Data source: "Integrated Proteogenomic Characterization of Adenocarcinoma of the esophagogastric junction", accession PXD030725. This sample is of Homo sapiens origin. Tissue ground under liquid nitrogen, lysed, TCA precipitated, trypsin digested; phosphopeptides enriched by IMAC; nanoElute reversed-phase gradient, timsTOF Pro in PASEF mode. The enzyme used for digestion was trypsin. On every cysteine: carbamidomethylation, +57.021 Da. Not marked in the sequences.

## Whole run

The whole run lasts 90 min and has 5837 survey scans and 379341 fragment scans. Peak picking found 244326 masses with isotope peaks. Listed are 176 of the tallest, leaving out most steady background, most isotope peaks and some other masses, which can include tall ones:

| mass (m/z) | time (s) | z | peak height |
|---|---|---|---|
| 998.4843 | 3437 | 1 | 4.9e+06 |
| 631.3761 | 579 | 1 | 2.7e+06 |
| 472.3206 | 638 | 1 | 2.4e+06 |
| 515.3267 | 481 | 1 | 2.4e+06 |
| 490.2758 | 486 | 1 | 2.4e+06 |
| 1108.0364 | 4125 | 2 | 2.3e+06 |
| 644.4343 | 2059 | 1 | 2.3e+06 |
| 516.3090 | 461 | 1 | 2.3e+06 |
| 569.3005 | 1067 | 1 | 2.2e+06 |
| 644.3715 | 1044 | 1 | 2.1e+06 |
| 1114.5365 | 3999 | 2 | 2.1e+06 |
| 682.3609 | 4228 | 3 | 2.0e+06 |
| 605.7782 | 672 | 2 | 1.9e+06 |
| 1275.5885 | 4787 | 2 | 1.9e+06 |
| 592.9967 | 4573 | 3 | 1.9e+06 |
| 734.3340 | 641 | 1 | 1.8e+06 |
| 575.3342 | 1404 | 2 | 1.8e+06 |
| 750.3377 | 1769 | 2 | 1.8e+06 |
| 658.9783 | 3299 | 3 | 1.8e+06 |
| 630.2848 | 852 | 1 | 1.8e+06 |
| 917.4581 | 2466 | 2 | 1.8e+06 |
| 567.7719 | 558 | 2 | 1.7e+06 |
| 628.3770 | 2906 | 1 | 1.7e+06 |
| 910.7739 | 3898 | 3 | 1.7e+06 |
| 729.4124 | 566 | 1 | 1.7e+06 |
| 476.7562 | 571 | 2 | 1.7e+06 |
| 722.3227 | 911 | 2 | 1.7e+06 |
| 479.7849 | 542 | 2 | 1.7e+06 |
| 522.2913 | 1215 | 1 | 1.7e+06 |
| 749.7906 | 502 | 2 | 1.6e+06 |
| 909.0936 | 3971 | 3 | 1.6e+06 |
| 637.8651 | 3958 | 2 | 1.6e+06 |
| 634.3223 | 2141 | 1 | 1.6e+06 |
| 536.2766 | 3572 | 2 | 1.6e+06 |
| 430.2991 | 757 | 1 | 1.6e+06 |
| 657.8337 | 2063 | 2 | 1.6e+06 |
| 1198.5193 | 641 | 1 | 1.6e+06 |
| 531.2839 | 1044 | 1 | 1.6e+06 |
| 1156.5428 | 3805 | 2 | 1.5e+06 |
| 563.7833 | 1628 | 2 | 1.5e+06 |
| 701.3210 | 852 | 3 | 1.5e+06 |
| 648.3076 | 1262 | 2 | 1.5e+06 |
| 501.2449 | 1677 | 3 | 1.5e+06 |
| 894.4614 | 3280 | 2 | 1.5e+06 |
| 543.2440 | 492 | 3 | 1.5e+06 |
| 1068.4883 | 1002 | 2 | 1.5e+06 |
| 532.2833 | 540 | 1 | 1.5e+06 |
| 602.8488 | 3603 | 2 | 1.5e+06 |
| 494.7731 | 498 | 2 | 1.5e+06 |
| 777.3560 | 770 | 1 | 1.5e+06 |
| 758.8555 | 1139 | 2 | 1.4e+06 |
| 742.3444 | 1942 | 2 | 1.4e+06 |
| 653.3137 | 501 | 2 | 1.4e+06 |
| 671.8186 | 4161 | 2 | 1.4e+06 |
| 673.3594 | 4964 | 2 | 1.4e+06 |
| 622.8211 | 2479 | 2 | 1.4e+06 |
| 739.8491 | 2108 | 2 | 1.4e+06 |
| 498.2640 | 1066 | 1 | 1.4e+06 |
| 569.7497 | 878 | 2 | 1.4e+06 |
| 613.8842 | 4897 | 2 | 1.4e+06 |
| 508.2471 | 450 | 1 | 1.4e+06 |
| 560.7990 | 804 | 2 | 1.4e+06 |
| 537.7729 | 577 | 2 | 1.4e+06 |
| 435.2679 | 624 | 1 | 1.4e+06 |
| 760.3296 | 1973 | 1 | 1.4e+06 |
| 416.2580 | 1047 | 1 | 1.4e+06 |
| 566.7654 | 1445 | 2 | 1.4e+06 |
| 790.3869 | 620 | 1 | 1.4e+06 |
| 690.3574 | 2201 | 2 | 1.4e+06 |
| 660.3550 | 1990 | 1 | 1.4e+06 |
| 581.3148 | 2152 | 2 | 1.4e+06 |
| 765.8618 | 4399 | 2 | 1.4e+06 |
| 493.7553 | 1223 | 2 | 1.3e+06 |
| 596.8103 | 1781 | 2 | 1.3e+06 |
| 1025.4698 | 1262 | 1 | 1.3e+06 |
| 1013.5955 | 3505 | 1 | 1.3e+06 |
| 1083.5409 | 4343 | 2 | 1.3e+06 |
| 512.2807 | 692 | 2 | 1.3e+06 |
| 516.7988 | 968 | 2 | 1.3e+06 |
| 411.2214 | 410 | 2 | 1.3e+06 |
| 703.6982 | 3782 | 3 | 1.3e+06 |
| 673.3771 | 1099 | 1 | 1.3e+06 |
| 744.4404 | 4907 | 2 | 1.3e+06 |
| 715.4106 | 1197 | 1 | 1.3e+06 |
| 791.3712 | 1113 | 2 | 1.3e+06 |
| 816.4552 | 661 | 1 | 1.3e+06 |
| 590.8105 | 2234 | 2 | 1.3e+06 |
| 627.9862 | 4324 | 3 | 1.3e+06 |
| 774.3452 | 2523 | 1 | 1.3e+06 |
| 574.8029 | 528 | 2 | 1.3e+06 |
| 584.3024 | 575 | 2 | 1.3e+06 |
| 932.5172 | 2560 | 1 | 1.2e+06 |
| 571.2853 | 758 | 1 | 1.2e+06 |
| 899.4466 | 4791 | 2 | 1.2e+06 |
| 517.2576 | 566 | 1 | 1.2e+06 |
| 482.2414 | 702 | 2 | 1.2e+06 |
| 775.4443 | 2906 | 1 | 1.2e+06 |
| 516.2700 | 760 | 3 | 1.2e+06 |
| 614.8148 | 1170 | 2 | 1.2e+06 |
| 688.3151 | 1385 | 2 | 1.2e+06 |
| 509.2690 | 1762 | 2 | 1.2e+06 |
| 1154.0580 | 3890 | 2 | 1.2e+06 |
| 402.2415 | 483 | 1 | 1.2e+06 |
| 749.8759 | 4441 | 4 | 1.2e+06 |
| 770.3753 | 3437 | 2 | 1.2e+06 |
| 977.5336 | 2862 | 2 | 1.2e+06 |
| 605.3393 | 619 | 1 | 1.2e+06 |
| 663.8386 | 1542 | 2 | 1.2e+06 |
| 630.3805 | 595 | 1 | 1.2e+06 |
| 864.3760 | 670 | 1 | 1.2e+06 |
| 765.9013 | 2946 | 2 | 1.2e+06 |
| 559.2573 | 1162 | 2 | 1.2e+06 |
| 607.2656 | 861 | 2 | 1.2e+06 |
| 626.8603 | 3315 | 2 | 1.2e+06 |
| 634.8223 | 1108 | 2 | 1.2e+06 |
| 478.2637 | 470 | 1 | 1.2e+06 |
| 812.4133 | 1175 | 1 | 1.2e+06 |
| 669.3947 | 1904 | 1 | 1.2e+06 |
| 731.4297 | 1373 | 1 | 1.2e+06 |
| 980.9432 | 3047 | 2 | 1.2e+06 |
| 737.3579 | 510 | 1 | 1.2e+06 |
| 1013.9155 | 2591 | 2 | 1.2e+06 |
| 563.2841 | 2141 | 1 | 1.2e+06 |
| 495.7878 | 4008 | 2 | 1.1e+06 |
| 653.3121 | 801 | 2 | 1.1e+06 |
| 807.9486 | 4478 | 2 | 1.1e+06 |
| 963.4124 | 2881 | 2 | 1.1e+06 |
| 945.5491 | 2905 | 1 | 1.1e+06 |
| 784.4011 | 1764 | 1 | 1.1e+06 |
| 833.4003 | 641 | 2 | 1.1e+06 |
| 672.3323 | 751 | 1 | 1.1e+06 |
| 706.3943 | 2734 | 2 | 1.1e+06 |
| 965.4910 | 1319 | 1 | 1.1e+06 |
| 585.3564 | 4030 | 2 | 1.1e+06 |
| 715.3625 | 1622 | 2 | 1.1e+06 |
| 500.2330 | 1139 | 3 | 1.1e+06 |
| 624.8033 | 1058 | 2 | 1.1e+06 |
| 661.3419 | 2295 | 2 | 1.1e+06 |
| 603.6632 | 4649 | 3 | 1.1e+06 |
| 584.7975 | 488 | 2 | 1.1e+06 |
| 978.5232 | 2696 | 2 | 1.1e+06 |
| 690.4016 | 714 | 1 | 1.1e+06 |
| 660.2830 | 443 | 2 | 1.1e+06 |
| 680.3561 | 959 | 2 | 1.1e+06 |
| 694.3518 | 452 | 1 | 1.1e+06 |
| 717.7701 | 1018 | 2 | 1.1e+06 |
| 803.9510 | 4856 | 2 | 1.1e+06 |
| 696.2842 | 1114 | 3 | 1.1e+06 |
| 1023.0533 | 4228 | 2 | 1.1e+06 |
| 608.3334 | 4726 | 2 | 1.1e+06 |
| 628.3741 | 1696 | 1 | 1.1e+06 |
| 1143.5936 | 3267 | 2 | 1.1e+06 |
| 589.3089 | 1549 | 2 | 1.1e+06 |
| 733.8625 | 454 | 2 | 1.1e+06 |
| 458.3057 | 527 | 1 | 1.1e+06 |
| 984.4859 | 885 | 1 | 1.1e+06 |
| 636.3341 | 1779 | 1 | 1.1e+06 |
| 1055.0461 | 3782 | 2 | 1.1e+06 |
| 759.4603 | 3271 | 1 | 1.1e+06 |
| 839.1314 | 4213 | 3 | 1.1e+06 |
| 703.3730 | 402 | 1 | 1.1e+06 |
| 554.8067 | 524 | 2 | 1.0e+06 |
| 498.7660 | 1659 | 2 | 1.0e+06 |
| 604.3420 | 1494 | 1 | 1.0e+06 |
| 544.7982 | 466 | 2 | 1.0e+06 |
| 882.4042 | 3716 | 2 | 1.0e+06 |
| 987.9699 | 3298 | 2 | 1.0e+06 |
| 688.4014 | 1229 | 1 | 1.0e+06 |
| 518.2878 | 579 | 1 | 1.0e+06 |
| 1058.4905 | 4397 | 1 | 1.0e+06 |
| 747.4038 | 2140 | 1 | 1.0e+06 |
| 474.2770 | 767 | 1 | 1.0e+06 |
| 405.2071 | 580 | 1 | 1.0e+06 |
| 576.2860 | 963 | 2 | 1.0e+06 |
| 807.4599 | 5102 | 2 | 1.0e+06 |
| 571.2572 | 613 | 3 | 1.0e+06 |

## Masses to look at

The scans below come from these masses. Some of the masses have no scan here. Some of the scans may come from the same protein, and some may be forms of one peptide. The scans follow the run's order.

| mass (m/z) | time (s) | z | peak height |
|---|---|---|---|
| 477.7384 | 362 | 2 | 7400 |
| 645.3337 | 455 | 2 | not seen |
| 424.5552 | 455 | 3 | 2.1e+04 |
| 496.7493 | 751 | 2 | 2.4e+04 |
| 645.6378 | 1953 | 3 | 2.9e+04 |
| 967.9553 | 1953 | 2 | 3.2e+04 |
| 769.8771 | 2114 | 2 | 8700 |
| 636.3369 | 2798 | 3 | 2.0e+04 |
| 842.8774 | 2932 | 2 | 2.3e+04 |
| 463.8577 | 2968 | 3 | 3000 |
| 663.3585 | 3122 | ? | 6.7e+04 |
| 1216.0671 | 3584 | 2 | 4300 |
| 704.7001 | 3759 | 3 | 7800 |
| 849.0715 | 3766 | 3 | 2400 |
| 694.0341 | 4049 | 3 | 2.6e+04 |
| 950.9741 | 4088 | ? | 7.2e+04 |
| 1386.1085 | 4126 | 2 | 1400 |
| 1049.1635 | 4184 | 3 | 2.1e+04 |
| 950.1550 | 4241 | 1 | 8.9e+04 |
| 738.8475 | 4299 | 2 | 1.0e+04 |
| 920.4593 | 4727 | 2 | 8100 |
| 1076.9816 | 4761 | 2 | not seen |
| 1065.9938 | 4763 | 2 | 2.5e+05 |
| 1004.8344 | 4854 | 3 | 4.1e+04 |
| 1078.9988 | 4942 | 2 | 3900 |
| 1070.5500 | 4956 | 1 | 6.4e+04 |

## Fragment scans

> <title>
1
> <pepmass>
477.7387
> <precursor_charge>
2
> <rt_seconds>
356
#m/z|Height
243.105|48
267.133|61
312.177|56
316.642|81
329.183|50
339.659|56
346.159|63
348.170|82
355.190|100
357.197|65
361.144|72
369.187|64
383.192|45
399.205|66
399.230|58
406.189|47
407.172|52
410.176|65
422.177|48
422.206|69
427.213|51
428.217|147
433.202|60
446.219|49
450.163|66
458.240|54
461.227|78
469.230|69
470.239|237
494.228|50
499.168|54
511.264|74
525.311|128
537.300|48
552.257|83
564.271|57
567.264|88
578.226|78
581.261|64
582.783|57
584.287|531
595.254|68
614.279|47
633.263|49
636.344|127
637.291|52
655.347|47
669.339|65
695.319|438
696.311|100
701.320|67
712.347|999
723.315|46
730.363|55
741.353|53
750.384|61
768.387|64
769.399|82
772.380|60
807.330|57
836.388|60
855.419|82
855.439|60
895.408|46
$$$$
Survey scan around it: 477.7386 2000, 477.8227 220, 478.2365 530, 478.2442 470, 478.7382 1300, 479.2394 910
Peak annotations: 712.347 y6; 584.287 y5; 695.319 y6-NH3; 470.239 y4; 567.264 y5-NH3; 348.170 y6-NH3 2+; 469.230 prec-NH3 2+; 399.205 y3; 410.176 internal NASH; 312.177 y2
Peptide call: EIQNASHR (confidence 0.99)
Source protein: Endoplasmic reticulum transmembrane helix translocase (ATP13A1, Q9HD20)

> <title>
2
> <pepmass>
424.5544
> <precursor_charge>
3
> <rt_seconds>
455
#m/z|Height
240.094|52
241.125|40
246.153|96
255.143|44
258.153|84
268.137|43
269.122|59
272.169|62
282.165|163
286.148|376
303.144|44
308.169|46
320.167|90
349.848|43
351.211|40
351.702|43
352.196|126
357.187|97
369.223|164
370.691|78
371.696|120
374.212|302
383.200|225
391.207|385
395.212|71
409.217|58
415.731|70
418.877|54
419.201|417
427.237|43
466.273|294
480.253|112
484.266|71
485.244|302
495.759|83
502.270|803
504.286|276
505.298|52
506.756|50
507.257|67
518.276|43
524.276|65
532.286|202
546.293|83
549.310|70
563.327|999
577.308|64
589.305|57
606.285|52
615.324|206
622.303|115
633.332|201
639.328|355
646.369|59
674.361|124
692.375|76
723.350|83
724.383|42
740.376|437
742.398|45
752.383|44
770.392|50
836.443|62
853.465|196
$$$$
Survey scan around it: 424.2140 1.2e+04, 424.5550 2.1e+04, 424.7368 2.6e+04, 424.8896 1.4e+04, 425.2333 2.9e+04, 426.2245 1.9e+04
Peak annotations: 502.270 y4; 740.376 y6; 419.201 b4; 391.207 a4; 639.328 y5; 374.212 y3; 485.244 y4-NH3; 504.286 a5; 615.324 b6-H2O; 532.286 b5; 633.332 b6; 853.465 y7; 352.196 internal HLT; 622.303 y5-NH3; 480.253 internal LTHQ; 357.187 y3-NH3; 246.153 y2; 320.167 y5 2+; 723.350 y6-NH3; 495.759 y8 2+; 370.691 y6 2+; 524.276 y9 2+; 836.443 y7-NH3; 409.217 internal GHLT; 418.877 prec-NH3 3+; 770.392 b7; 308.169 b6-H2O 2+; 742.398 a7; 752.383 b7-H2O; 427.237 y7 2+; 349.848 y9 3+
Peptide call: (pyro)-ELGHLTHQQAR (confidence 0.75)
Source protein: Endoplasmic reticulum transmembrane helix translocase (ATP13A1, Q9HD20), if the peptide is right

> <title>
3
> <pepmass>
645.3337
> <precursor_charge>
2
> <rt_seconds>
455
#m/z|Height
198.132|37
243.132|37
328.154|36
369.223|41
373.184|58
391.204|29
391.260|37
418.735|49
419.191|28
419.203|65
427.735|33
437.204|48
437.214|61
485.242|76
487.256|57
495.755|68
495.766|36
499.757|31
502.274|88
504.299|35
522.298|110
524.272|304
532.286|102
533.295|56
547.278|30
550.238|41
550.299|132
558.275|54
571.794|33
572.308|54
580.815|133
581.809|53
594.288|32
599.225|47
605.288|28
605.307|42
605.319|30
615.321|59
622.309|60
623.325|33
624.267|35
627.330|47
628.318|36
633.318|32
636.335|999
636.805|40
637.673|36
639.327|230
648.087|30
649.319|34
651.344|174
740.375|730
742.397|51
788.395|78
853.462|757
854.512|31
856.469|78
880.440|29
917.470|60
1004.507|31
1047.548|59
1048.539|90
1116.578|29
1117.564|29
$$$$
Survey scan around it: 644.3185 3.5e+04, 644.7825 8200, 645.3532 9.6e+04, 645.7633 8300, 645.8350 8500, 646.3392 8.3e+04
Peak annotations: 636.335 prec-H2O 2+; 853.462 y7; 740.375 y6; 524.272 y9 2+; 639.327 y5; 651.344 b6; 580.815 y10 2+; 550.299 b5; 522.298 a5; 532.286 b5-H2O; 502.274 y4; 788.395 b7; 485.242 y4-NH3; 419.203 b4-H2O; 437.214 b4; 622.309 y5-NH3; 1047.548 y9; 487.256 y8-NH3 2+; 572.308 y10-NH3 2+; 558.275 b10 2+; 243.132 b2; 495.766 y8 2+
Peptide call: ELGHLTHQQAR (confidence 0.99)
Source protein: Endoplasmic reticulum transmembrane helix translocase (ATP13A1, Q9HD20)

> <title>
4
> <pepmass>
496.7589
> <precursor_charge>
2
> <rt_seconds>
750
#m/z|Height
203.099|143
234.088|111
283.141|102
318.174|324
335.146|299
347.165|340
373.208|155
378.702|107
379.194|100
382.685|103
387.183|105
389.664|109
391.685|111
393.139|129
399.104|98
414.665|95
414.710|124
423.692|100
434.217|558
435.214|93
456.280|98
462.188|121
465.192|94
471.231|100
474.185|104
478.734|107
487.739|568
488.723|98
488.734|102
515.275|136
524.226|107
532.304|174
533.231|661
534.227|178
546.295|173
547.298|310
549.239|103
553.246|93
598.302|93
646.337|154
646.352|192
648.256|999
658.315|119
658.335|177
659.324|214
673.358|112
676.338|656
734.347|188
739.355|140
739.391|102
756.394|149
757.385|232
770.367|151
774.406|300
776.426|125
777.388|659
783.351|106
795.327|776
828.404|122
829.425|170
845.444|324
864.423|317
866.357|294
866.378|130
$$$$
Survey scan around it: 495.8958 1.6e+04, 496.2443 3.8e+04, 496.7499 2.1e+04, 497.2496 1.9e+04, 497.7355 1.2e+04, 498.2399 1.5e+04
Peak annotations: 347.165 b3; 845.444 y8; 318.174 y3; 774.406 y7; 757.385 y7-NH3; 646.352 y6; 532.304 y5; 756.394 y7-H2O; 515.275 y5-NH3; 414.710 y8-NH3 2+; 828.404 b8-H2O; 658.315 b6-NH3; 378.702 y7-H2O 2+; 379.194 y7-NH3 2+
Peptide call: FAQNTLGNK (confidence 0.99)
Source protein: Ferroportin (SLC40A1, Q9NP59)

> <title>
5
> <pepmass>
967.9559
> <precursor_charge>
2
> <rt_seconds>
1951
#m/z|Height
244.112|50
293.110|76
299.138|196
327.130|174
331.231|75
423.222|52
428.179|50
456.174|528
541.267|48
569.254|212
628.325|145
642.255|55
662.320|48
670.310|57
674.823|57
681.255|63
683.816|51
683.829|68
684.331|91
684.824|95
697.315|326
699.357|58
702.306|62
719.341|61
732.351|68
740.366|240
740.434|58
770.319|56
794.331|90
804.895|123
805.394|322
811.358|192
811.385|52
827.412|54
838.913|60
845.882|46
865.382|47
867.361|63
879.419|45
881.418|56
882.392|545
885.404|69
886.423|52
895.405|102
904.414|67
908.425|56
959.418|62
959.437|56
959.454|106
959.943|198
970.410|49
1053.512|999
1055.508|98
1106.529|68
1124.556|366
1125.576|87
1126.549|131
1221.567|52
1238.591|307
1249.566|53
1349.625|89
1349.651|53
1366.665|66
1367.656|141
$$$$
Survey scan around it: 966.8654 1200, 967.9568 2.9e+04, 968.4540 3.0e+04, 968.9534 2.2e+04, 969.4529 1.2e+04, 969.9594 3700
Peak annotations: 1053.512 y9; 882.392 b7; 456.174 b3; 1124.556 y10; 697.315 b5; 1238.591 y11; 740.366 y13 2+; 569.254 b4; 299.138 a2; 811.358 b6; 327.130 b2; 628.325 y5; 804.895 y14 2+; 684.331 y12 2+ M+1; 794.331 b6-NH3; 1349.625 y12-NH3; 293.110 internal YE; 331.231 y3; 683.829 y12 2+; 1106.529 y10-H2O; 1366.665 y12; 699.357 y6; 674.823 y12-H2O 2+; 959.437 prec-NH3 2+; 827.412 y7; 886.423 y15 2+; 1221.567 y11-NH3; 428.179 a3; 541.267 a4; 865.382 b7-NH3
Peptide call: YYEIQNAPEQACHLAK (confidence 0.99)
Source protein: 14-3-3 protein gamma (YWHAG, P61981)

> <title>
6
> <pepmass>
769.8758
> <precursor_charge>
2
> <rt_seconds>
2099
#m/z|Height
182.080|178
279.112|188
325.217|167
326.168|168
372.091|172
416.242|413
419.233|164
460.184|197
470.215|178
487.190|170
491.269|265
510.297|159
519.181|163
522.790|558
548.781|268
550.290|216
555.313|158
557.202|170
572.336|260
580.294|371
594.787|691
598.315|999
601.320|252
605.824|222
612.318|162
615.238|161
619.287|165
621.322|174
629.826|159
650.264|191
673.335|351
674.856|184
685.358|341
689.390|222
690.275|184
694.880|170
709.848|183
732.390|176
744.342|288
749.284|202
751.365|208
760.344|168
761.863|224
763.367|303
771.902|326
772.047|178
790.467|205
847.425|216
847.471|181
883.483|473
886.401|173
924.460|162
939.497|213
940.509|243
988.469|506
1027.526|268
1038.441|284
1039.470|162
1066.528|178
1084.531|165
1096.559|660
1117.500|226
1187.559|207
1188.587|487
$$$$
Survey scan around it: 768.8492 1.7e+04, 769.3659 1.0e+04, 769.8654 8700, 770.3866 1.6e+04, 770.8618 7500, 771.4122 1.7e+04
Peak annotations: 883.483 b9; 1027.526 b11; 572.336 b6; 1187.559 b12; 182.080 y1; 555.313 b6-NH3
Peptide call: ATTGLKPVDSGCVAY (confidence 0.65)
Source protein: Endoplasmic reticulum transmembrane helix translocase (ATP13A1, Q9HD20), if the peptide is right

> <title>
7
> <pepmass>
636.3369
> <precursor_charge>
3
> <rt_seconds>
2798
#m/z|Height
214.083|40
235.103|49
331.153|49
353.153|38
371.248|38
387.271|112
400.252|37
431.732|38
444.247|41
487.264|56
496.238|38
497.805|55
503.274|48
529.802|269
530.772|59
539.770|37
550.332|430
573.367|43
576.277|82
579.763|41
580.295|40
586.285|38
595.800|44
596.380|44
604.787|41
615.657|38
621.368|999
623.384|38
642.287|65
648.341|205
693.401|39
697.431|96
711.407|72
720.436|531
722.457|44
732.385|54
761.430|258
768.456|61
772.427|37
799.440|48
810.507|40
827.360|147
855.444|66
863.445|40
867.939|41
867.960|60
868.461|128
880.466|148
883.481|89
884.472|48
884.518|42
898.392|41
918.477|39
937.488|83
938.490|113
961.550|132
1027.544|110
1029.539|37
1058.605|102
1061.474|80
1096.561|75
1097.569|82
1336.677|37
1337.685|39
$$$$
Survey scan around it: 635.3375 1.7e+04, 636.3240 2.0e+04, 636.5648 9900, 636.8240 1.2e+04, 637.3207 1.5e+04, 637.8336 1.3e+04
Peak annotations: 621.368 y5; 720.436 y6; 550.332 y4; 880.466 y7; 387.271 y3; 1027.544 b11; 883.481 b9; 937.488 y8; 768.456 b8; 867.960 y16 2+; 732.385 y13 2+; 444.247 b5; 863.445 y7-NH3; 918.477 y17 2+; 400.252 internal TGLK
Peptide call: ATTGLKPVDSGCVAYVLR (confidence 0.99)
Source protein: Endoplasmic reticulum transmembrane helix translocase (ATP13A1, Q9HD20)

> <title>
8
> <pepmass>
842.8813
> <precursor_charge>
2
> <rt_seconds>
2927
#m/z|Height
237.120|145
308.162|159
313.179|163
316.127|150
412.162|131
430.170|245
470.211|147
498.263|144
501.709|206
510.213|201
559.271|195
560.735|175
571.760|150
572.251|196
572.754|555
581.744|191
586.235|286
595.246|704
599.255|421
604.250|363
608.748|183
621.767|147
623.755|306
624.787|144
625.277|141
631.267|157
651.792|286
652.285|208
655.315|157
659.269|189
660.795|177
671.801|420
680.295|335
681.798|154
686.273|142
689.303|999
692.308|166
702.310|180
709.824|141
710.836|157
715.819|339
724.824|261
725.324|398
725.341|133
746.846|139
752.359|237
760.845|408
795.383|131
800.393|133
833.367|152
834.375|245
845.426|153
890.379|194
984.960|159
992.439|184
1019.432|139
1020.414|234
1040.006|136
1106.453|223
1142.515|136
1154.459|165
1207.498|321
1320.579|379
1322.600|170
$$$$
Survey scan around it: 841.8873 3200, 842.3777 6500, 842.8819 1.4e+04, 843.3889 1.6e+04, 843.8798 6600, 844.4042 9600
Peak annotations: 689.303 b12 2+; 595.246 b10-H2O 2+; 599.255 b5; 725.324 b13 2+ M+1; 1320.579 b11; 604.250 b10 2+; 715.819 b13-H2O 2+; 680.295 b12-H2O 2+; 1207.498 b10; 651.792 b11-H2O 2+; 724.824 b13 2+; 430.170 internal HEY; 834.375 prec-NH3 2+; 1106.453 b9; 652.285 b11-NH3 2+; 501.709 b8-NH3 2+; 510.213 b8 2+; 890.379 b7; 660.795 b11 2+; 308.162 y3; 316.127 b3-NH3; 470.211 b4; 237.120 y2; 1019.432 b8; 412.162 internal HEY-H2O; 795.383 y8
Peptide call: GQFHEYQESTIGAAF (confidence 0.99)
Source protein: Ras-related protein Rab-5B (RAB5B, P61020) (or a close relative)

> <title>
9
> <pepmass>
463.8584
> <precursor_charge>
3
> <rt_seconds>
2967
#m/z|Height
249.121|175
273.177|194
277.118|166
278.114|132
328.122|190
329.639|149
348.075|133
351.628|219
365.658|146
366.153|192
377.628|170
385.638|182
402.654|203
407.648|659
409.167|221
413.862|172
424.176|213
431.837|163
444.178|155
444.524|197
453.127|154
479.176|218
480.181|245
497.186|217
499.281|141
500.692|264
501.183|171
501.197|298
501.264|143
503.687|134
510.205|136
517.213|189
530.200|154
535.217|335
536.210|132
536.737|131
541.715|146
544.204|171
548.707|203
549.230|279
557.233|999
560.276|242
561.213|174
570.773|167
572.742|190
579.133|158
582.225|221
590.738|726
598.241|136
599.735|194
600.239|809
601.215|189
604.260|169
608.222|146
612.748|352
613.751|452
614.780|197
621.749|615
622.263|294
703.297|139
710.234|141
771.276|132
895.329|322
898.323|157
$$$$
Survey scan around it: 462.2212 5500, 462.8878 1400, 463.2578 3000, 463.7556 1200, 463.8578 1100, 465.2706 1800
Peak annotations: 557.233 y9 2+; 407.648 y7 2+; 621.749 y10 2+; 612.748 y10-H2O 2+; 501.197 y8 2+ M+1; 500.692 y8 2+; 560.276 y5; 249.121 a2; 277.118 b2
Peptide call: FEIWDTAGQER with a calcium ion in place of two protons (+37.947 Da); the site is not settled (confidence 0.90)
Source protein: Ras-related protein Rab-5B (RAB5B, P61020) (or a close relative)

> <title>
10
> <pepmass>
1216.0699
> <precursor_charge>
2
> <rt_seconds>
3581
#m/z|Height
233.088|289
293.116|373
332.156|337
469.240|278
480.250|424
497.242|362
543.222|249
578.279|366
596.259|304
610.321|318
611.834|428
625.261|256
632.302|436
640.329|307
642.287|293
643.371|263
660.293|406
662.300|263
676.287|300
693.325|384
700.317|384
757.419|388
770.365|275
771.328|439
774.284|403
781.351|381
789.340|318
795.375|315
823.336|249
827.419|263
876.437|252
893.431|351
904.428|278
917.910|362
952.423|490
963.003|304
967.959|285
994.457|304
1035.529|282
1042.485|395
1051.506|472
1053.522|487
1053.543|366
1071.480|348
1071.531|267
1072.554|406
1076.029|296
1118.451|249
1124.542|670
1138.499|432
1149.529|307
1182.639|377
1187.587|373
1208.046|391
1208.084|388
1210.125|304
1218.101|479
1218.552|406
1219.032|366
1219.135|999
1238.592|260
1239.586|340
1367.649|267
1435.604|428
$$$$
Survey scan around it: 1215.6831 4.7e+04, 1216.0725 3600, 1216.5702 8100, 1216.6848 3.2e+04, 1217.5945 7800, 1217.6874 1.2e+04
Compared with scan 5, this peptide measures about 496.23 Da heavier. Recurring here: scan 5's y7, y9, y10 and y11. Shifted by that mass: scan 5's b3 to 952.423 (b7 here).
Peak annotations: 1124.542 y10; 952.423 b7; 1053.522 y9; 660.293 b5; 497.242 b4; 1239.586 y11 M+1; 332.156 b3-H2O; 642.287 b5-H2O; 233.088 b2-H2O; 967.959 y16 2+; 827.419 y7; 1238.592 y11
Peptide call: YSVFYYEIQNAPEQACHLAK (confidence 0.85)
Source protein: 14-3-3 protein gamma (YWHAG, P61981)

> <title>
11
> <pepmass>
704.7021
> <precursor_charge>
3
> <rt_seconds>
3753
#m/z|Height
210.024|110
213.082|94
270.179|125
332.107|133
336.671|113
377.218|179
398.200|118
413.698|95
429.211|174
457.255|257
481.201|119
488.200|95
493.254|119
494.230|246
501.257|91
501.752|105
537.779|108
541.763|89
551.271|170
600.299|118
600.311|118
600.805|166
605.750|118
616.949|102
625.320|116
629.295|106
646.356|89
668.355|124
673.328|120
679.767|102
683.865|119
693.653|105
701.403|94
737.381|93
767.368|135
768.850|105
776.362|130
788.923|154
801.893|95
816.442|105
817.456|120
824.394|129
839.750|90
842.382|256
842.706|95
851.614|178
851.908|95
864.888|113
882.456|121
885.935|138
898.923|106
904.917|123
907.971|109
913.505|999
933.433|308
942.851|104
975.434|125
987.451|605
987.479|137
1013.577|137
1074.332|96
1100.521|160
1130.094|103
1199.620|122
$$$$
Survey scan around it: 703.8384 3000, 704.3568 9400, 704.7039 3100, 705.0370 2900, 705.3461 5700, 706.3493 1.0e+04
Peak annotations: 913.505 y9; 987.451 b8; 457.255 y9 2+; 494.230 b8 2+; 1100.521 b9; 332.107 internal SDE; 1199.620 b10; 600.311 b10 2+; 816.442 y8; 541.763 b9-H2O 2+
Peptide call: W(diox)RPIASDEIVPGDIVSIGR (confidence 0.35)
Source protein: Endoplasmic reticulum transmembrane helix translocase (ATP13A1, Q9HD20), if the peptide is right

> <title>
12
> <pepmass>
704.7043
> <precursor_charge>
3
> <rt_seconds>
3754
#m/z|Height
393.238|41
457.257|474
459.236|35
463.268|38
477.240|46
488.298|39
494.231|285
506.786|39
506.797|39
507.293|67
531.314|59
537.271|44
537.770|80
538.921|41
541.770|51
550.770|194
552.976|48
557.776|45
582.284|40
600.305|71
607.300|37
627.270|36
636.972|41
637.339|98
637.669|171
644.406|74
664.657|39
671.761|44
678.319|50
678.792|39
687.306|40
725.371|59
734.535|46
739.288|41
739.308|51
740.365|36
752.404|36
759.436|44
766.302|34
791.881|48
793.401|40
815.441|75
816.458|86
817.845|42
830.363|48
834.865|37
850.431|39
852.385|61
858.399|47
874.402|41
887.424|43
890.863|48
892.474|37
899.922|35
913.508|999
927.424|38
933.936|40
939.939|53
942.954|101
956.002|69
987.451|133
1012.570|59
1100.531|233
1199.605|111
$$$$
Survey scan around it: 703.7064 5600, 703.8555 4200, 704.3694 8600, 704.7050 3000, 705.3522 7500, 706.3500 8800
Peak annotations: 913.508 y9; 457.257 y9 2+; 494.231 b8 2+; 1100.531 b9; 550.770 b9 2+; 987.451 b8; 1199.605 b10; 816.458 y8; 644.406 y6; 600.305 b10 2+; 725.371 b6-H2O; 1012.570 y10; 541.770 b9-H2O 2+; 858.399 b7; 759.436 y7; 506.797 y10 2+
Peptide call: W(diox)RPIASDEIVPGDIVSIGR (confidence 0.35)
Source protein: Endoplasmic reticulum transmembrane helix translocase (ATP13A1, Q9HD20), if the peptide is right

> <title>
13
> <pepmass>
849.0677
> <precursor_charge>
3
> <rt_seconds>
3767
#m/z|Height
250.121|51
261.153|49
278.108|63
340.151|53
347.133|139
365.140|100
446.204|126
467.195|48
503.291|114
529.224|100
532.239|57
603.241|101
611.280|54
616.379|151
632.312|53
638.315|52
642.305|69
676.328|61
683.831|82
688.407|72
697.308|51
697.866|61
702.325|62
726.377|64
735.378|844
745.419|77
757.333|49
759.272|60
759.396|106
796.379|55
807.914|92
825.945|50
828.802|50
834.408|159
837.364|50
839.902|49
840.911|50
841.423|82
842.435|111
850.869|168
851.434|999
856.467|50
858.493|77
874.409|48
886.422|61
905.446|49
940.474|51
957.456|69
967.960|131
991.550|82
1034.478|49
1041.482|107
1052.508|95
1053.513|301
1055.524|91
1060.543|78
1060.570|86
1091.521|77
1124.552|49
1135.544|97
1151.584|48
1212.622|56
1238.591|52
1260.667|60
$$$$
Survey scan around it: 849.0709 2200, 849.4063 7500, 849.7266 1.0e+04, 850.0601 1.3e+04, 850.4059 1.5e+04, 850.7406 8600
Compared with scan 10, the neutral mass is about 114.06 Da heavier. Recurring here: scan 10's y9, y10, y11 and y16 2+.
Peak annotations: 1053.513 y9; 347.133 b3-H2O; 967.960 y16 2+; 446.204 b4-H2O; 1041.482 y17 2+; 603.241 internal FYYE; 365.140 b3; 683.831 y12 2+; 278.108 b2; 886.422 y15 2+; 796.379 y14-NH3 2+; 611.280 b5; 1238.591 y11; 250.121 a2; 757.333 b6-NH3; 1124.552 y10
Peptide call: NYSVFYYEIQNAPEQACHLAK (confidence 0.90)
Source protein: 14-3-3 protein gamma (YWHAG, P61981)

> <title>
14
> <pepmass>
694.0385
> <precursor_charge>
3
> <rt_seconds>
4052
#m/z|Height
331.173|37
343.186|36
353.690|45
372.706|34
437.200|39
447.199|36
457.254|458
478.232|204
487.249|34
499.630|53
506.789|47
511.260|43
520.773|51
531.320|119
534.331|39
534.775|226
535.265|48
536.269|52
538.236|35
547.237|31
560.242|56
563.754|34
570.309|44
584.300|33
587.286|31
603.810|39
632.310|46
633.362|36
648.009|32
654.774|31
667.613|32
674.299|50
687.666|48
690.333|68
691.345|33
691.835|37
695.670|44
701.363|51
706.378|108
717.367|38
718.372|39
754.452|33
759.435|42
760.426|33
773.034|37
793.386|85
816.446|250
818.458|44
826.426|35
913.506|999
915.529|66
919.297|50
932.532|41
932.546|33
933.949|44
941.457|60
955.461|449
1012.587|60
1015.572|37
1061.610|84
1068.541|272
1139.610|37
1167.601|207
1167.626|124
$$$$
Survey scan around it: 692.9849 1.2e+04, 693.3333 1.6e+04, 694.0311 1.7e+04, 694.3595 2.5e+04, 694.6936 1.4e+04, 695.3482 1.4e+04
Peak annotations: 913.506 y9; 457.254 y9 2+; 955.461 b8; 1068.541 b9; 816.446 y8; 534.775 b9 2+; 478.232 b8 2+; 1167.626 b10; 531.320 y5; 1012.587 y10; 506.789 y10 2+; 759.435 y7; 1139.610 a10; 343.186 b2; 826.426 b7; 584.300 b10 2+
Peptide call: WRPIASDEIVPGDIVSIGR (confidence 0.90)
Source protein: Endoplasmic reticulum transmembrane helix translocase (ATP13A1, Q9HD20)

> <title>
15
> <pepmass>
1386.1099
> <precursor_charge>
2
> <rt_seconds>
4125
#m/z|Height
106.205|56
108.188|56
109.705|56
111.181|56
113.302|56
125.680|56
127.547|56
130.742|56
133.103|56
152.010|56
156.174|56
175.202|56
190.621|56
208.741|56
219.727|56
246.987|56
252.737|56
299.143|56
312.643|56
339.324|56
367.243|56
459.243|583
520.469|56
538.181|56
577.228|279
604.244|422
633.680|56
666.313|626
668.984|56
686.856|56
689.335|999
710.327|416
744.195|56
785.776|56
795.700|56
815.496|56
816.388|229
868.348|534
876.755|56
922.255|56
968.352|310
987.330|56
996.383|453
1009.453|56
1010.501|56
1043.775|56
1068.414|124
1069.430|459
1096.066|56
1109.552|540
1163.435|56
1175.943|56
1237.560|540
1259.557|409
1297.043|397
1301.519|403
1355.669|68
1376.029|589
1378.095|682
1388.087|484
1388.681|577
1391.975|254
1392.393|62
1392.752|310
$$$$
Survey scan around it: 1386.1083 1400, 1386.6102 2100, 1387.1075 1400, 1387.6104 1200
Peak annotations: 666.313 y6; 1109.552 y10-NH3; 868.348 b7; 996.383 b8; 1301.519 b11; 1355.669 y12
Peptide call: M(ox)VEYEEAQAYADDNSLLFMETSAK (confidence 0.60)
Source protein: Ras-related protein Rab-5B (RAB5B, P61020), if the peptide is right

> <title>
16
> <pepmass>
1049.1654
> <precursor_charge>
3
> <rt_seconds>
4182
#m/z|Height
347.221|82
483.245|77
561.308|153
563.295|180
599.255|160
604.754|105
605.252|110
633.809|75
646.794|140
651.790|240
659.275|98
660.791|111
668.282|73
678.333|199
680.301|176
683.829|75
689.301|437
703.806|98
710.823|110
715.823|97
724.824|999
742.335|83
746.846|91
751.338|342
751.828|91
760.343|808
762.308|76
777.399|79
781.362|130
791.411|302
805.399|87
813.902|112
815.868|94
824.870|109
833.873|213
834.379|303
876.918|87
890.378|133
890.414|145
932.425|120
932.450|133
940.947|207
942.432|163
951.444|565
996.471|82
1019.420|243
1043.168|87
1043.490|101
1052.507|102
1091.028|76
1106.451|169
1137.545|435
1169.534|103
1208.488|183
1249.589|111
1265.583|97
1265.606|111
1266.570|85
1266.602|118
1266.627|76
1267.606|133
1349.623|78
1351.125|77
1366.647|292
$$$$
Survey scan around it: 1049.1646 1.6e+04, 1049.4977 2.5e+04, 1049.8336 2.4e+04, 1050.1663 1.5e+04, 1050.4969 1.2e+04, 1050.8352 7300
Relative to scan 8, this peptide measures about 1460.73 Da heavier. The peaks in common include that scan's b5, b7, b8, b9, b11 2+, b12 2+ and b13 2+.
Peak annotations: 724.824 b13 2+; 760.343 b14 2+; 951.444 y8; 689.301 b12 2+; 1137.545 y10; 751.338 b14-H2O 2+; 834.379 b15 2+ M+1; 791.411 y7; 1366.647 y12; 1019.420 b8; 651.790 b11-H2O 2+; 833.873 b15 2+; 940.947 b17 2+; 678.333 y6; 563.295 y5; 680.301 b12-H2O 2+; 1106.451 b9; 599.255 b5; 890.414 b16 2+; 1267.606 y11 M+2; 890.378 b7; 932.425 b17-NH3 2+; 1266.602 y11 M+1; 813.902 y14 2+; 660.791 b11 2+; 1265.606 y11; 824.870 b15-H2O 2+; 1169.534 b21-NH3 2+; 1043.490 prec-NH3 3+; 715.823 b13-H2O 2+; 751.828 b14-NH3 2+; 1043.168 prec-H2O 3+; 805.399 y14-NH3 2+; 683.829 y12 2+
Peptide call: GQFHEYQESTIGAAFLTQSVCLDDTTVK (confidence 0.99)
Source protein: Ras-related protein Rab-5B (RAB5B, P61020)

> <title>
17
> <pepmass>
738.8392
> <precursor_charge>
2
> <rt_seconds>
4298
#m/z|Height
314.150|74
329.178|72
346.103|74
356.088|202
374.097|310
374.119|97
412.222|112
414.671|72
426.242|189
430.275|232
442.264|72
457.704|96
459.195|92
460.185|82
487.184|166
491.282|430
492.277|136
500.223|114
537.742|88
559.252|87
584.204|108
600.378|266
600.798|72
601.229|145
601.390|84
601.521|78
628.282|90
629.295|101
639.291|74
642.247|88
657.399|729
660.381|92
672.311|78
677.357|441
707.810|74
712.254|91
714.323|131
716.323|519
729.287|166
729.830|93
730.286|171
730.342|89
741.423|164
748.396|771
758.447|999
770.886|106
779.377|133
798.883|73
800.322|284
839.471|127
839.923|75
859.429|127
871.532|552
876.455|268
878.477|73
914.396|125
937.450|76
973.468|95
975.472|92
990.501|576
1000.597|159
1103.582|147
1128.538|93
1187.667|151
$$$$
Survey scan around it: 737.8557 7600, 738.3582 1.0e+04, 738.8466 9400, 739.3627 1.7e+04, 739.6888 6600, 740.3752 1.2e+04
Peak annotations: no assignments
Peptide call: no reliable match
Seems to contain ions of: GKEDPWNSITSGALTGAVLAAR, charge 3, m/z 738.72; its peaks: 430.275 y4; 600.378 y6; 758.447 y8; 871.532 y9; 914.396 b8; 1128.538 b10; 1187.667 y13

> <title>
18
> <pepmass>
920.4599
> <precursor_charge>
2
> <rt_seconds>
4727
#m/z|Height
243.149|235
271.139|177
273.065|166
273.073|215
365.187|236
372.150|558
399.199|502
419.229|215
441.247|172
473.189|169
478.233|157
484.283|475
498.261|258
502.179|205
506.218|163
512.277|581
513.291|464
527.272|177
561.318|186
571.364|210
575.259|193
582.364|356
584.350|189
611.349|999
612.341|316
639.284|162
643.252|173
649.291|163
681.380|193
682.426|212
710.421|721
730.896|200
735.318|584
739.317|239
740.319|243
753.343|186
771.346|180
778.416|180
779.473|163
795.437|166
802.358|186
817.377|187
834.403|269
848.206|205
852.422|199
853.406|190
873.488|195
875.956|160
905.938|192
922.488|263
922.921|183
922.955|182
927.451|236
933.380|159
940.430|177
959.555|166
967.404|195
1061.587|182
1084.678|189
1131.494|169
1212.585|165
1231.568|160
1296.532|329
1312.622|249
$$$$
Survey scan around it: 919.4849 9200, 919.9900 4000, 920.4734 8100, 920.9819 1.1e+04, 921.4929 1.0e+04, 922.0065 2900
Peak annotations: 611.349 b7; 710.421 b8; 512.277 b6; 372.150 internal NQE; 399.199 b5; 834.403 y7-H2O; 739.317 y6; 682.426 a8; 852.422 y7; 873.488 b9; 271.139 internal AQA; 506.218 y4-H2O
Peptide call: GAQAAIVVYDITNQETF (confidence 0.80)
Source protein: Ras-related protein Rab-5B (RAB5B, P61020), if the peptide is right

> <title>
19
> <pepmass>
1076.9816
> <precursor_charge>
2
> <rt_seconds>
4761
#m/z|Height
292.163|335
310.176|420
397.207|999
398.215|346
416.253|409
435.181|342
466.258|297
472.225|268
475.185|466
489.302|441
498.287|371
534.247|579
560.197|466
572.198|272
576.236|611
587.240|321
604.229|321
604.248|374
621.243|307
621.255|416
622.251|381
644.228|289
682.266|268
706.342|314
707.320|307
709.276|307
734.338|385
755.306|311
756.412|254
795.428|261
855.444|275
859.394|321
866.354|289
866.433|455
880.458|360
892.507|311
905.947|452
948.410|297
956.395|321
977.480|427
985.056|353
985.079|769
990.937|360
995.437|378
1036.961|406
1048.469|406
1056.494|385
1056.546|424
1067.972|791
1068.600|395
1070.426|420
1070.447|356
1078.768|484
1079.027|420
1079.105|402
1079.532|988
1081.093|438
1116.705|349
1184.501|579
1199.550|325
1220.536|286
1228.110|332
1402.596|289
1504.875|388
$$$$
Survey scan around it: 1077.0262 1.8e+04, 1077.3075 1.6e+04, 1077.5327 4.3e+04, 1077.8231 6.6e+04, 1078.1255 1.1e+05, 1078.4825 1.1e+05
Peak annotations: 397.207 y3; 1067.972 prec-H2O 2+; 1184.501 b11; 310.176 y2; 621.255 b6; 734.338 b7; 990.937 y17 2+; 435.181 b4; 292.163 a3; 956.395 b9; 706.342 a7; 755.306 y6; 1402.596 y12-NH3
Peptide call: TAFDDAIAELDTLNEDSYK + a sodium ion in place of a proton (+21.982 Da) (site open) (confidence 0.90)
Source protein: 14-3-3 protein gamma (YWHAG, P61981)

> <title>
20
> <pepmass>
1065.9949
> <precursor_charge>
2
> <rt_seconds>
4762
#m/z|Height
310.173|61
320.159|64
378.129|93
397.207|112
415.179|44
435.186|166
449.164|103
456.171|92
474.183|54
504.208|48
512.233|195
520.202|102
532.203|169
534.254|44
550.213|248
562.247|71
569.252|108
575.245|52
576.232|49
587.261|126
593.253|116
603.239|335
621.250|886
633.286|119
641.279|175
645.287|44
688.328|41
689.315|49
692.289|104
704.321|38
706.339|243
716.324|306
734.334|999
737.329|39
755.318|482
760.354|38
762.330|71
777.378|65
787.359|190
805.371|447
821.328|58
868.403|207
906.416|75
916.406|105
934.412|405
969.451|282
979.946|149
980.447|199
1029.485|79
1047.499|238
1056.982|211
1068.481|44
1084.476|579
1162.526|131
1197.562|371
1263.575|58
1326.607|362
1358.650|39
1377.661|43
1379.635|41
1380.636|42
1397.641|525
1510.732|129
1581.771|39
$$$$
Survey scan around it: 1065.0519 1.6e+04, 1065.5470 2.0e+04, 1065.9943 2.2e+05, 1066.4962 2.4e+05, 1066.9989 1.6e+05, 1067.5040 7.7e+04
Against scan 19, the neutral mass is about 21.97 Da lighter. The peaks in common include that scan's b4, b6, b7, y2, y3 and y6. Moved by the same mass, divided by the ion's charge: scan 19's b9 to 934.412, b11 to 1162.526, y17 2+ to 979.946.
Peak annotations: 734.334 b7; 621.250 b6; 1084.476 y9; 1397.641 y12; 755.318 y6; 805.371 b8; 934.412 b9; 1197.562 y10; 1326.607 y11; 603.239 b6-H2O; 716.324 b7-H2O; 969.451 y8; 550.213 b5; 706.339 a7; 1047.499 b10; 1056.982 prec-H2O 2+; 868.403 y7; 980.447 y17 2+ M+1; 512.233 y4; 787.359 b8-H2O; 641.279 y5; 532.203 b5-H2O; 435.186 b4; 979.946 y17 2+; 1162.526 b11; 1510.732 y13; 593.253 a6; 397.207 y3; 916.406 b9-H2O; 449.164 internal AFDD; 378.129 internal FDD; 1029.485 b10-H2O; 906.416 y16 2+; 777.378 a8; 320.159 b3; 310.173 y2; 1263.575 b12; 415.179 internal DDAI; 1380.636 y12-H2O M+1; 1379.635 y12-H2O; 1581.771 y14; 1358.650 b13-H2O
Peptide call: TAFDDAIAELDTLNEDSYK (confidence 0.99)
Source protein: 14-3-3 protein gamma (YWHAG, P61981)

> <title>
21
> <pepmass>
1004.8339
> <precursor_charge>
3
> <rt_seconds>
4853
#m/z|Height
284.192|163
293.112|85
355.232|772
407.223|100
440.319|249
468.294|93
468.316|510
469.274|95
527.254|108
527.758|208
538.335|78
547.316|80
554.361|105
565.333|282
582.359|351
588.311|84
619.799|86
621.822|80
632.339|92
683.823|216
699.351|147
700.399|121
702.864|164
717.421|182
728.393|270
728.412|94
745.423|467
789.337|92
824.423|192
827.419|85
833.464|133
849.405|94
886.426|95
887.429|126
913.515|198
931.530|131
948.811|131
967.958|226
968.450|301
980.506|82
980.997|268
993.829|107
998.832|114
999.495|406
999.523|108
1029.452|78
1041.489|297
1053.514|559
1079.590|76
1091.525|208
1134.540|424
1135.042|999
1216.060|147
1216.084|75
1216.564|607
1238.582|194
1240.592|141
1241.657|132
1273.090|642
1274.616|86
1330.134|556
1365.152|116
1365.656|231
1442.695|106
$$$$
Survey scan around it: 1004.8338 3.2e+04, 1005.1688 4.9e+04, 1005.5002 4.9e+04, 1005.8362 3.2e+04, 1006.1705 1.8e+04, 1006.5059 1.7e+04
Relative to scan 13, this peptide measures about 467.30 Da heavier. Shared peaks include that scan's y9, y11, y12 2+, y15 2+, y16 2+ and y17 2+. Shifted by that mass: that scan's b2 to 745.423 (b7 here).
Peak annotations: 1135.042 y19 2+ M+1; 355.232 b4; 1273.090 y21 2+; 1053.514 y9; 468.316 b5; 745.423 b7; 1134.540 y19 2+; 582.359 b6; 1041.489 y17 2+; 565.333 b6-NH3; 728.393 b7-NH3; 440.319 a5; 1365.656 y23 2+ M+1; 967.958 y16 2+; 683.823 y12 2+; 913.515 b9-H2O; 1238.582 y11; 284.192 b3; 699.351 y6; 1241.657 b11; 931.530 b9; 1365.152 y23 2+; 998.832 prec-H2O 3+; 527.254 y9 2+; 554.361 a6; 886.426 y15 2+; 468.294 y4; 619.799 y11 2+; 293.112 internal YE; 827.419 y7; 1216.084 y20 2+
Peptide call: LGLALNYSVFYYEIQNAPEQACHLAK (confidence 0.99)
Source protein: 14-3-3 protein gamma (YWHAG, P61981)

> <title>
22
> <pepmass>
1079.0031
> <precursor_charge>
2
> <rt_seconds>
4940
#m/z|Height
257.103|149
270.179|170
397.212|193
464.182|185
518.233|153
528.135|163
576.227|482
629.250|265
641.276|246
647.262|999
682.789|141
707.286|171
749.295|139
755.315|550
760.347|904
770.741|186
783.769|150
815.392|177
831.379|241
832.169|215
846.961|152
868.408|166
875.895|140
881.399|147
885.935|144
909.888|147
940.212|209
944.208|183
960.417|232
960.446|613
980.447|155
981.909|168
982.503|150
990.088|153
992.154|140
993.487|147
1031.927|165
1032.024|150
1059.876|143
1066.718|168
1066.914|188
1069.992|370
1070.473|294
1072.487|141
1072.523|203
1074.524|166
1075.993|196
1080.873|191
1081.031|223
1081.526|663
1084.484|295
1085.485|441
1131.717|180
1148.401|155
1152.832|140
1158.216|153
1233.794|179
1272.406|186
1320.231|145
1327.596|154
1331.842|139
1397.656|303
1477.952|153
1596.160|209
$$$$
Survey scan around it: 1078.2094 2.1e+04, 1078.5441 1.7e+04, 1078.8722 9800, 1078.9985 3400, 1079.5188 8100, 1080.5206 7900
Compared with scan 20, this peptide measures about 26.02 Da heavier. The peaks in common include that scan's y3, y5, y6, y7, y9 and y12. Shifted by that mass: scan 20's b5 to 576.227, b6 to 647.262, b7 to 760.347, b8 to 831.379, b9 to 960.417.
Peak annotations: 647.262 b6; 760.347 b7; 755.315 y6; 576.227 b5; 1069.992 prec-H2O 2+; 1397.656 y12; 1084.484 y9; 1070.473 prec-NH3 2+; 629.250 b6-H2O; 641.276 y5; 831.379 b8; 960.417 b9; 397.212 y3; 868.408 y7
Peptide call: (+26)-TAFDDAIAELDTLNEDSYK (confidence 0.90)
Source protein: 14-3-3 protein gamma (YWHAG, P61981)

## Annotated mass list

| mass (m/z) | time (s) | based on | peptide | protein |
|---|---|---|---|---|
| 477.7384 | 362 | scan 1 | EIQNASHR | ATP13A1 |
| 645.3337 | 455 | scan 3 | ELGHLTHQQAR | ATP13A1 |
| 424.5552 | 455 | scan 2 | (pyro)-ELGHLTHQQAR (uncertain) | ATP13A1, if the peptide is right |
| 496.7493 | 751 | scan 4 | FAQNTLGNK | SLC40A1 |
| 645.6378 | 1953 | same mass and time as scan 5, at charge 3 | YYEIQNAPEQACHLAK | YWHAG |
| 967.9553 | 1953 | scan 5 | YYEIQNAPEQACHLAK | YWHAG |
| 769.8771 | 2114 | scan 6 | ATTGLKPVDSGCVAY (uncertain) | ATP13A1, if the peptide is right |
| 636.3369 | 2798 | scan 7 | ATTGLKPVDSGCVAYVLR | ATP13A1 |
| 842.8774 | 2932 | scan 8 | GQFHEYQESTIGAAF | RAB5B (or a close relative) |
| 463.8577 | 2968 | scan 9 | FEIWDTAGQER, carrying a calcium ion in place of two protons (+37.947 Da) at an undetermined site | RAB5B (or a close relative) |
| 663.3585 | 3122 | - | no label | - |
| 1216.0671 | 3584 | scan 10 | YSVFYYEIQNAPEQACHLAK | YWHAG |
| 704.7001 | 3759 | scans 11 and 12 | W(diox)RPIASDEIVPGDIVSIGR (only a guess) | ATP13A1, if the peptide is right |
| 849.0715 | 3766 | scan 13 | NYSVFYYEIQNAPEQACHLAK | YWHAG |
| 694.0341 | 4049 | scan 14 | WRPIASDEIVPGDIVSIGR | ATP13A1 |
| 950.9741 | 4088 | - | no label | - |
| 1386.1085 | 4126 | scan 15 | M(ox)VEYEEAQAYADDNSLLFMETSAK (uncertain) | RAB5B, if the peptide is right |
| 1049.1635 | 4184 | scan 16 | GQFHEYQESTIGAAFLTQSVCLDDTTVK | RAB5B |
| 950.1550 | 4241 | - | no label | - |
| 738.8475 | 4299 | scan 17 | no label | - |
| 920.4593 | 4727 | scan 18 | GAQAAIVVYDITNQETF (uncertain) | RAB5B, if the peptide is right |
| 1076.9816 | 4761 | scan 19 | TAFDDAIAELDTLNEDSYK + a sodium ion in place of a proton (+21.982 Da) (site open) | YWHAG |
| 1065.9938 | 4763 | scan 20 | TAFDDAIAELDTLNEDSYK | YWHAG |
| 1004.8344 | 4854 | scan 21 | LGLALNYSVFYYEIQNAPEQACHLAK | YWHAG |
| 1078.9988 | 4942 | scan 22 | (+26)-TAFDDAIAELDTLNEDSYK | YWHAG |
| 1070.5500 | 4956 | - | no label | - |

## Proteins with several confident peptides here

- Scans 1, 3, 7 and 14: 4 peptides of Endoplasmic reticulum transmembrane helix translocase (ATP13A1, Q9HD20). These scans cover residues 309-327, 399-416, 692-702 and 735-742 of its 1204 residues. Scans 2, 6, 11 and 12 may belong here too.
- Scans 5, 10, 13, 19, 20, 21 and 22: 5 peptides of 14-3-3 protein gamma (YWHAG, P61981). These scans cover residues 173-217 of its 247 residues.
- Scans 8, 9 and 16: 3 peptides of Ras-related protein Rab-5B (RAB5B, P61020). These scans cover residues 43-81 of its 215 residues. 2 of the peptides could also come from a close relative. Scans 15 and 18 may belong here too.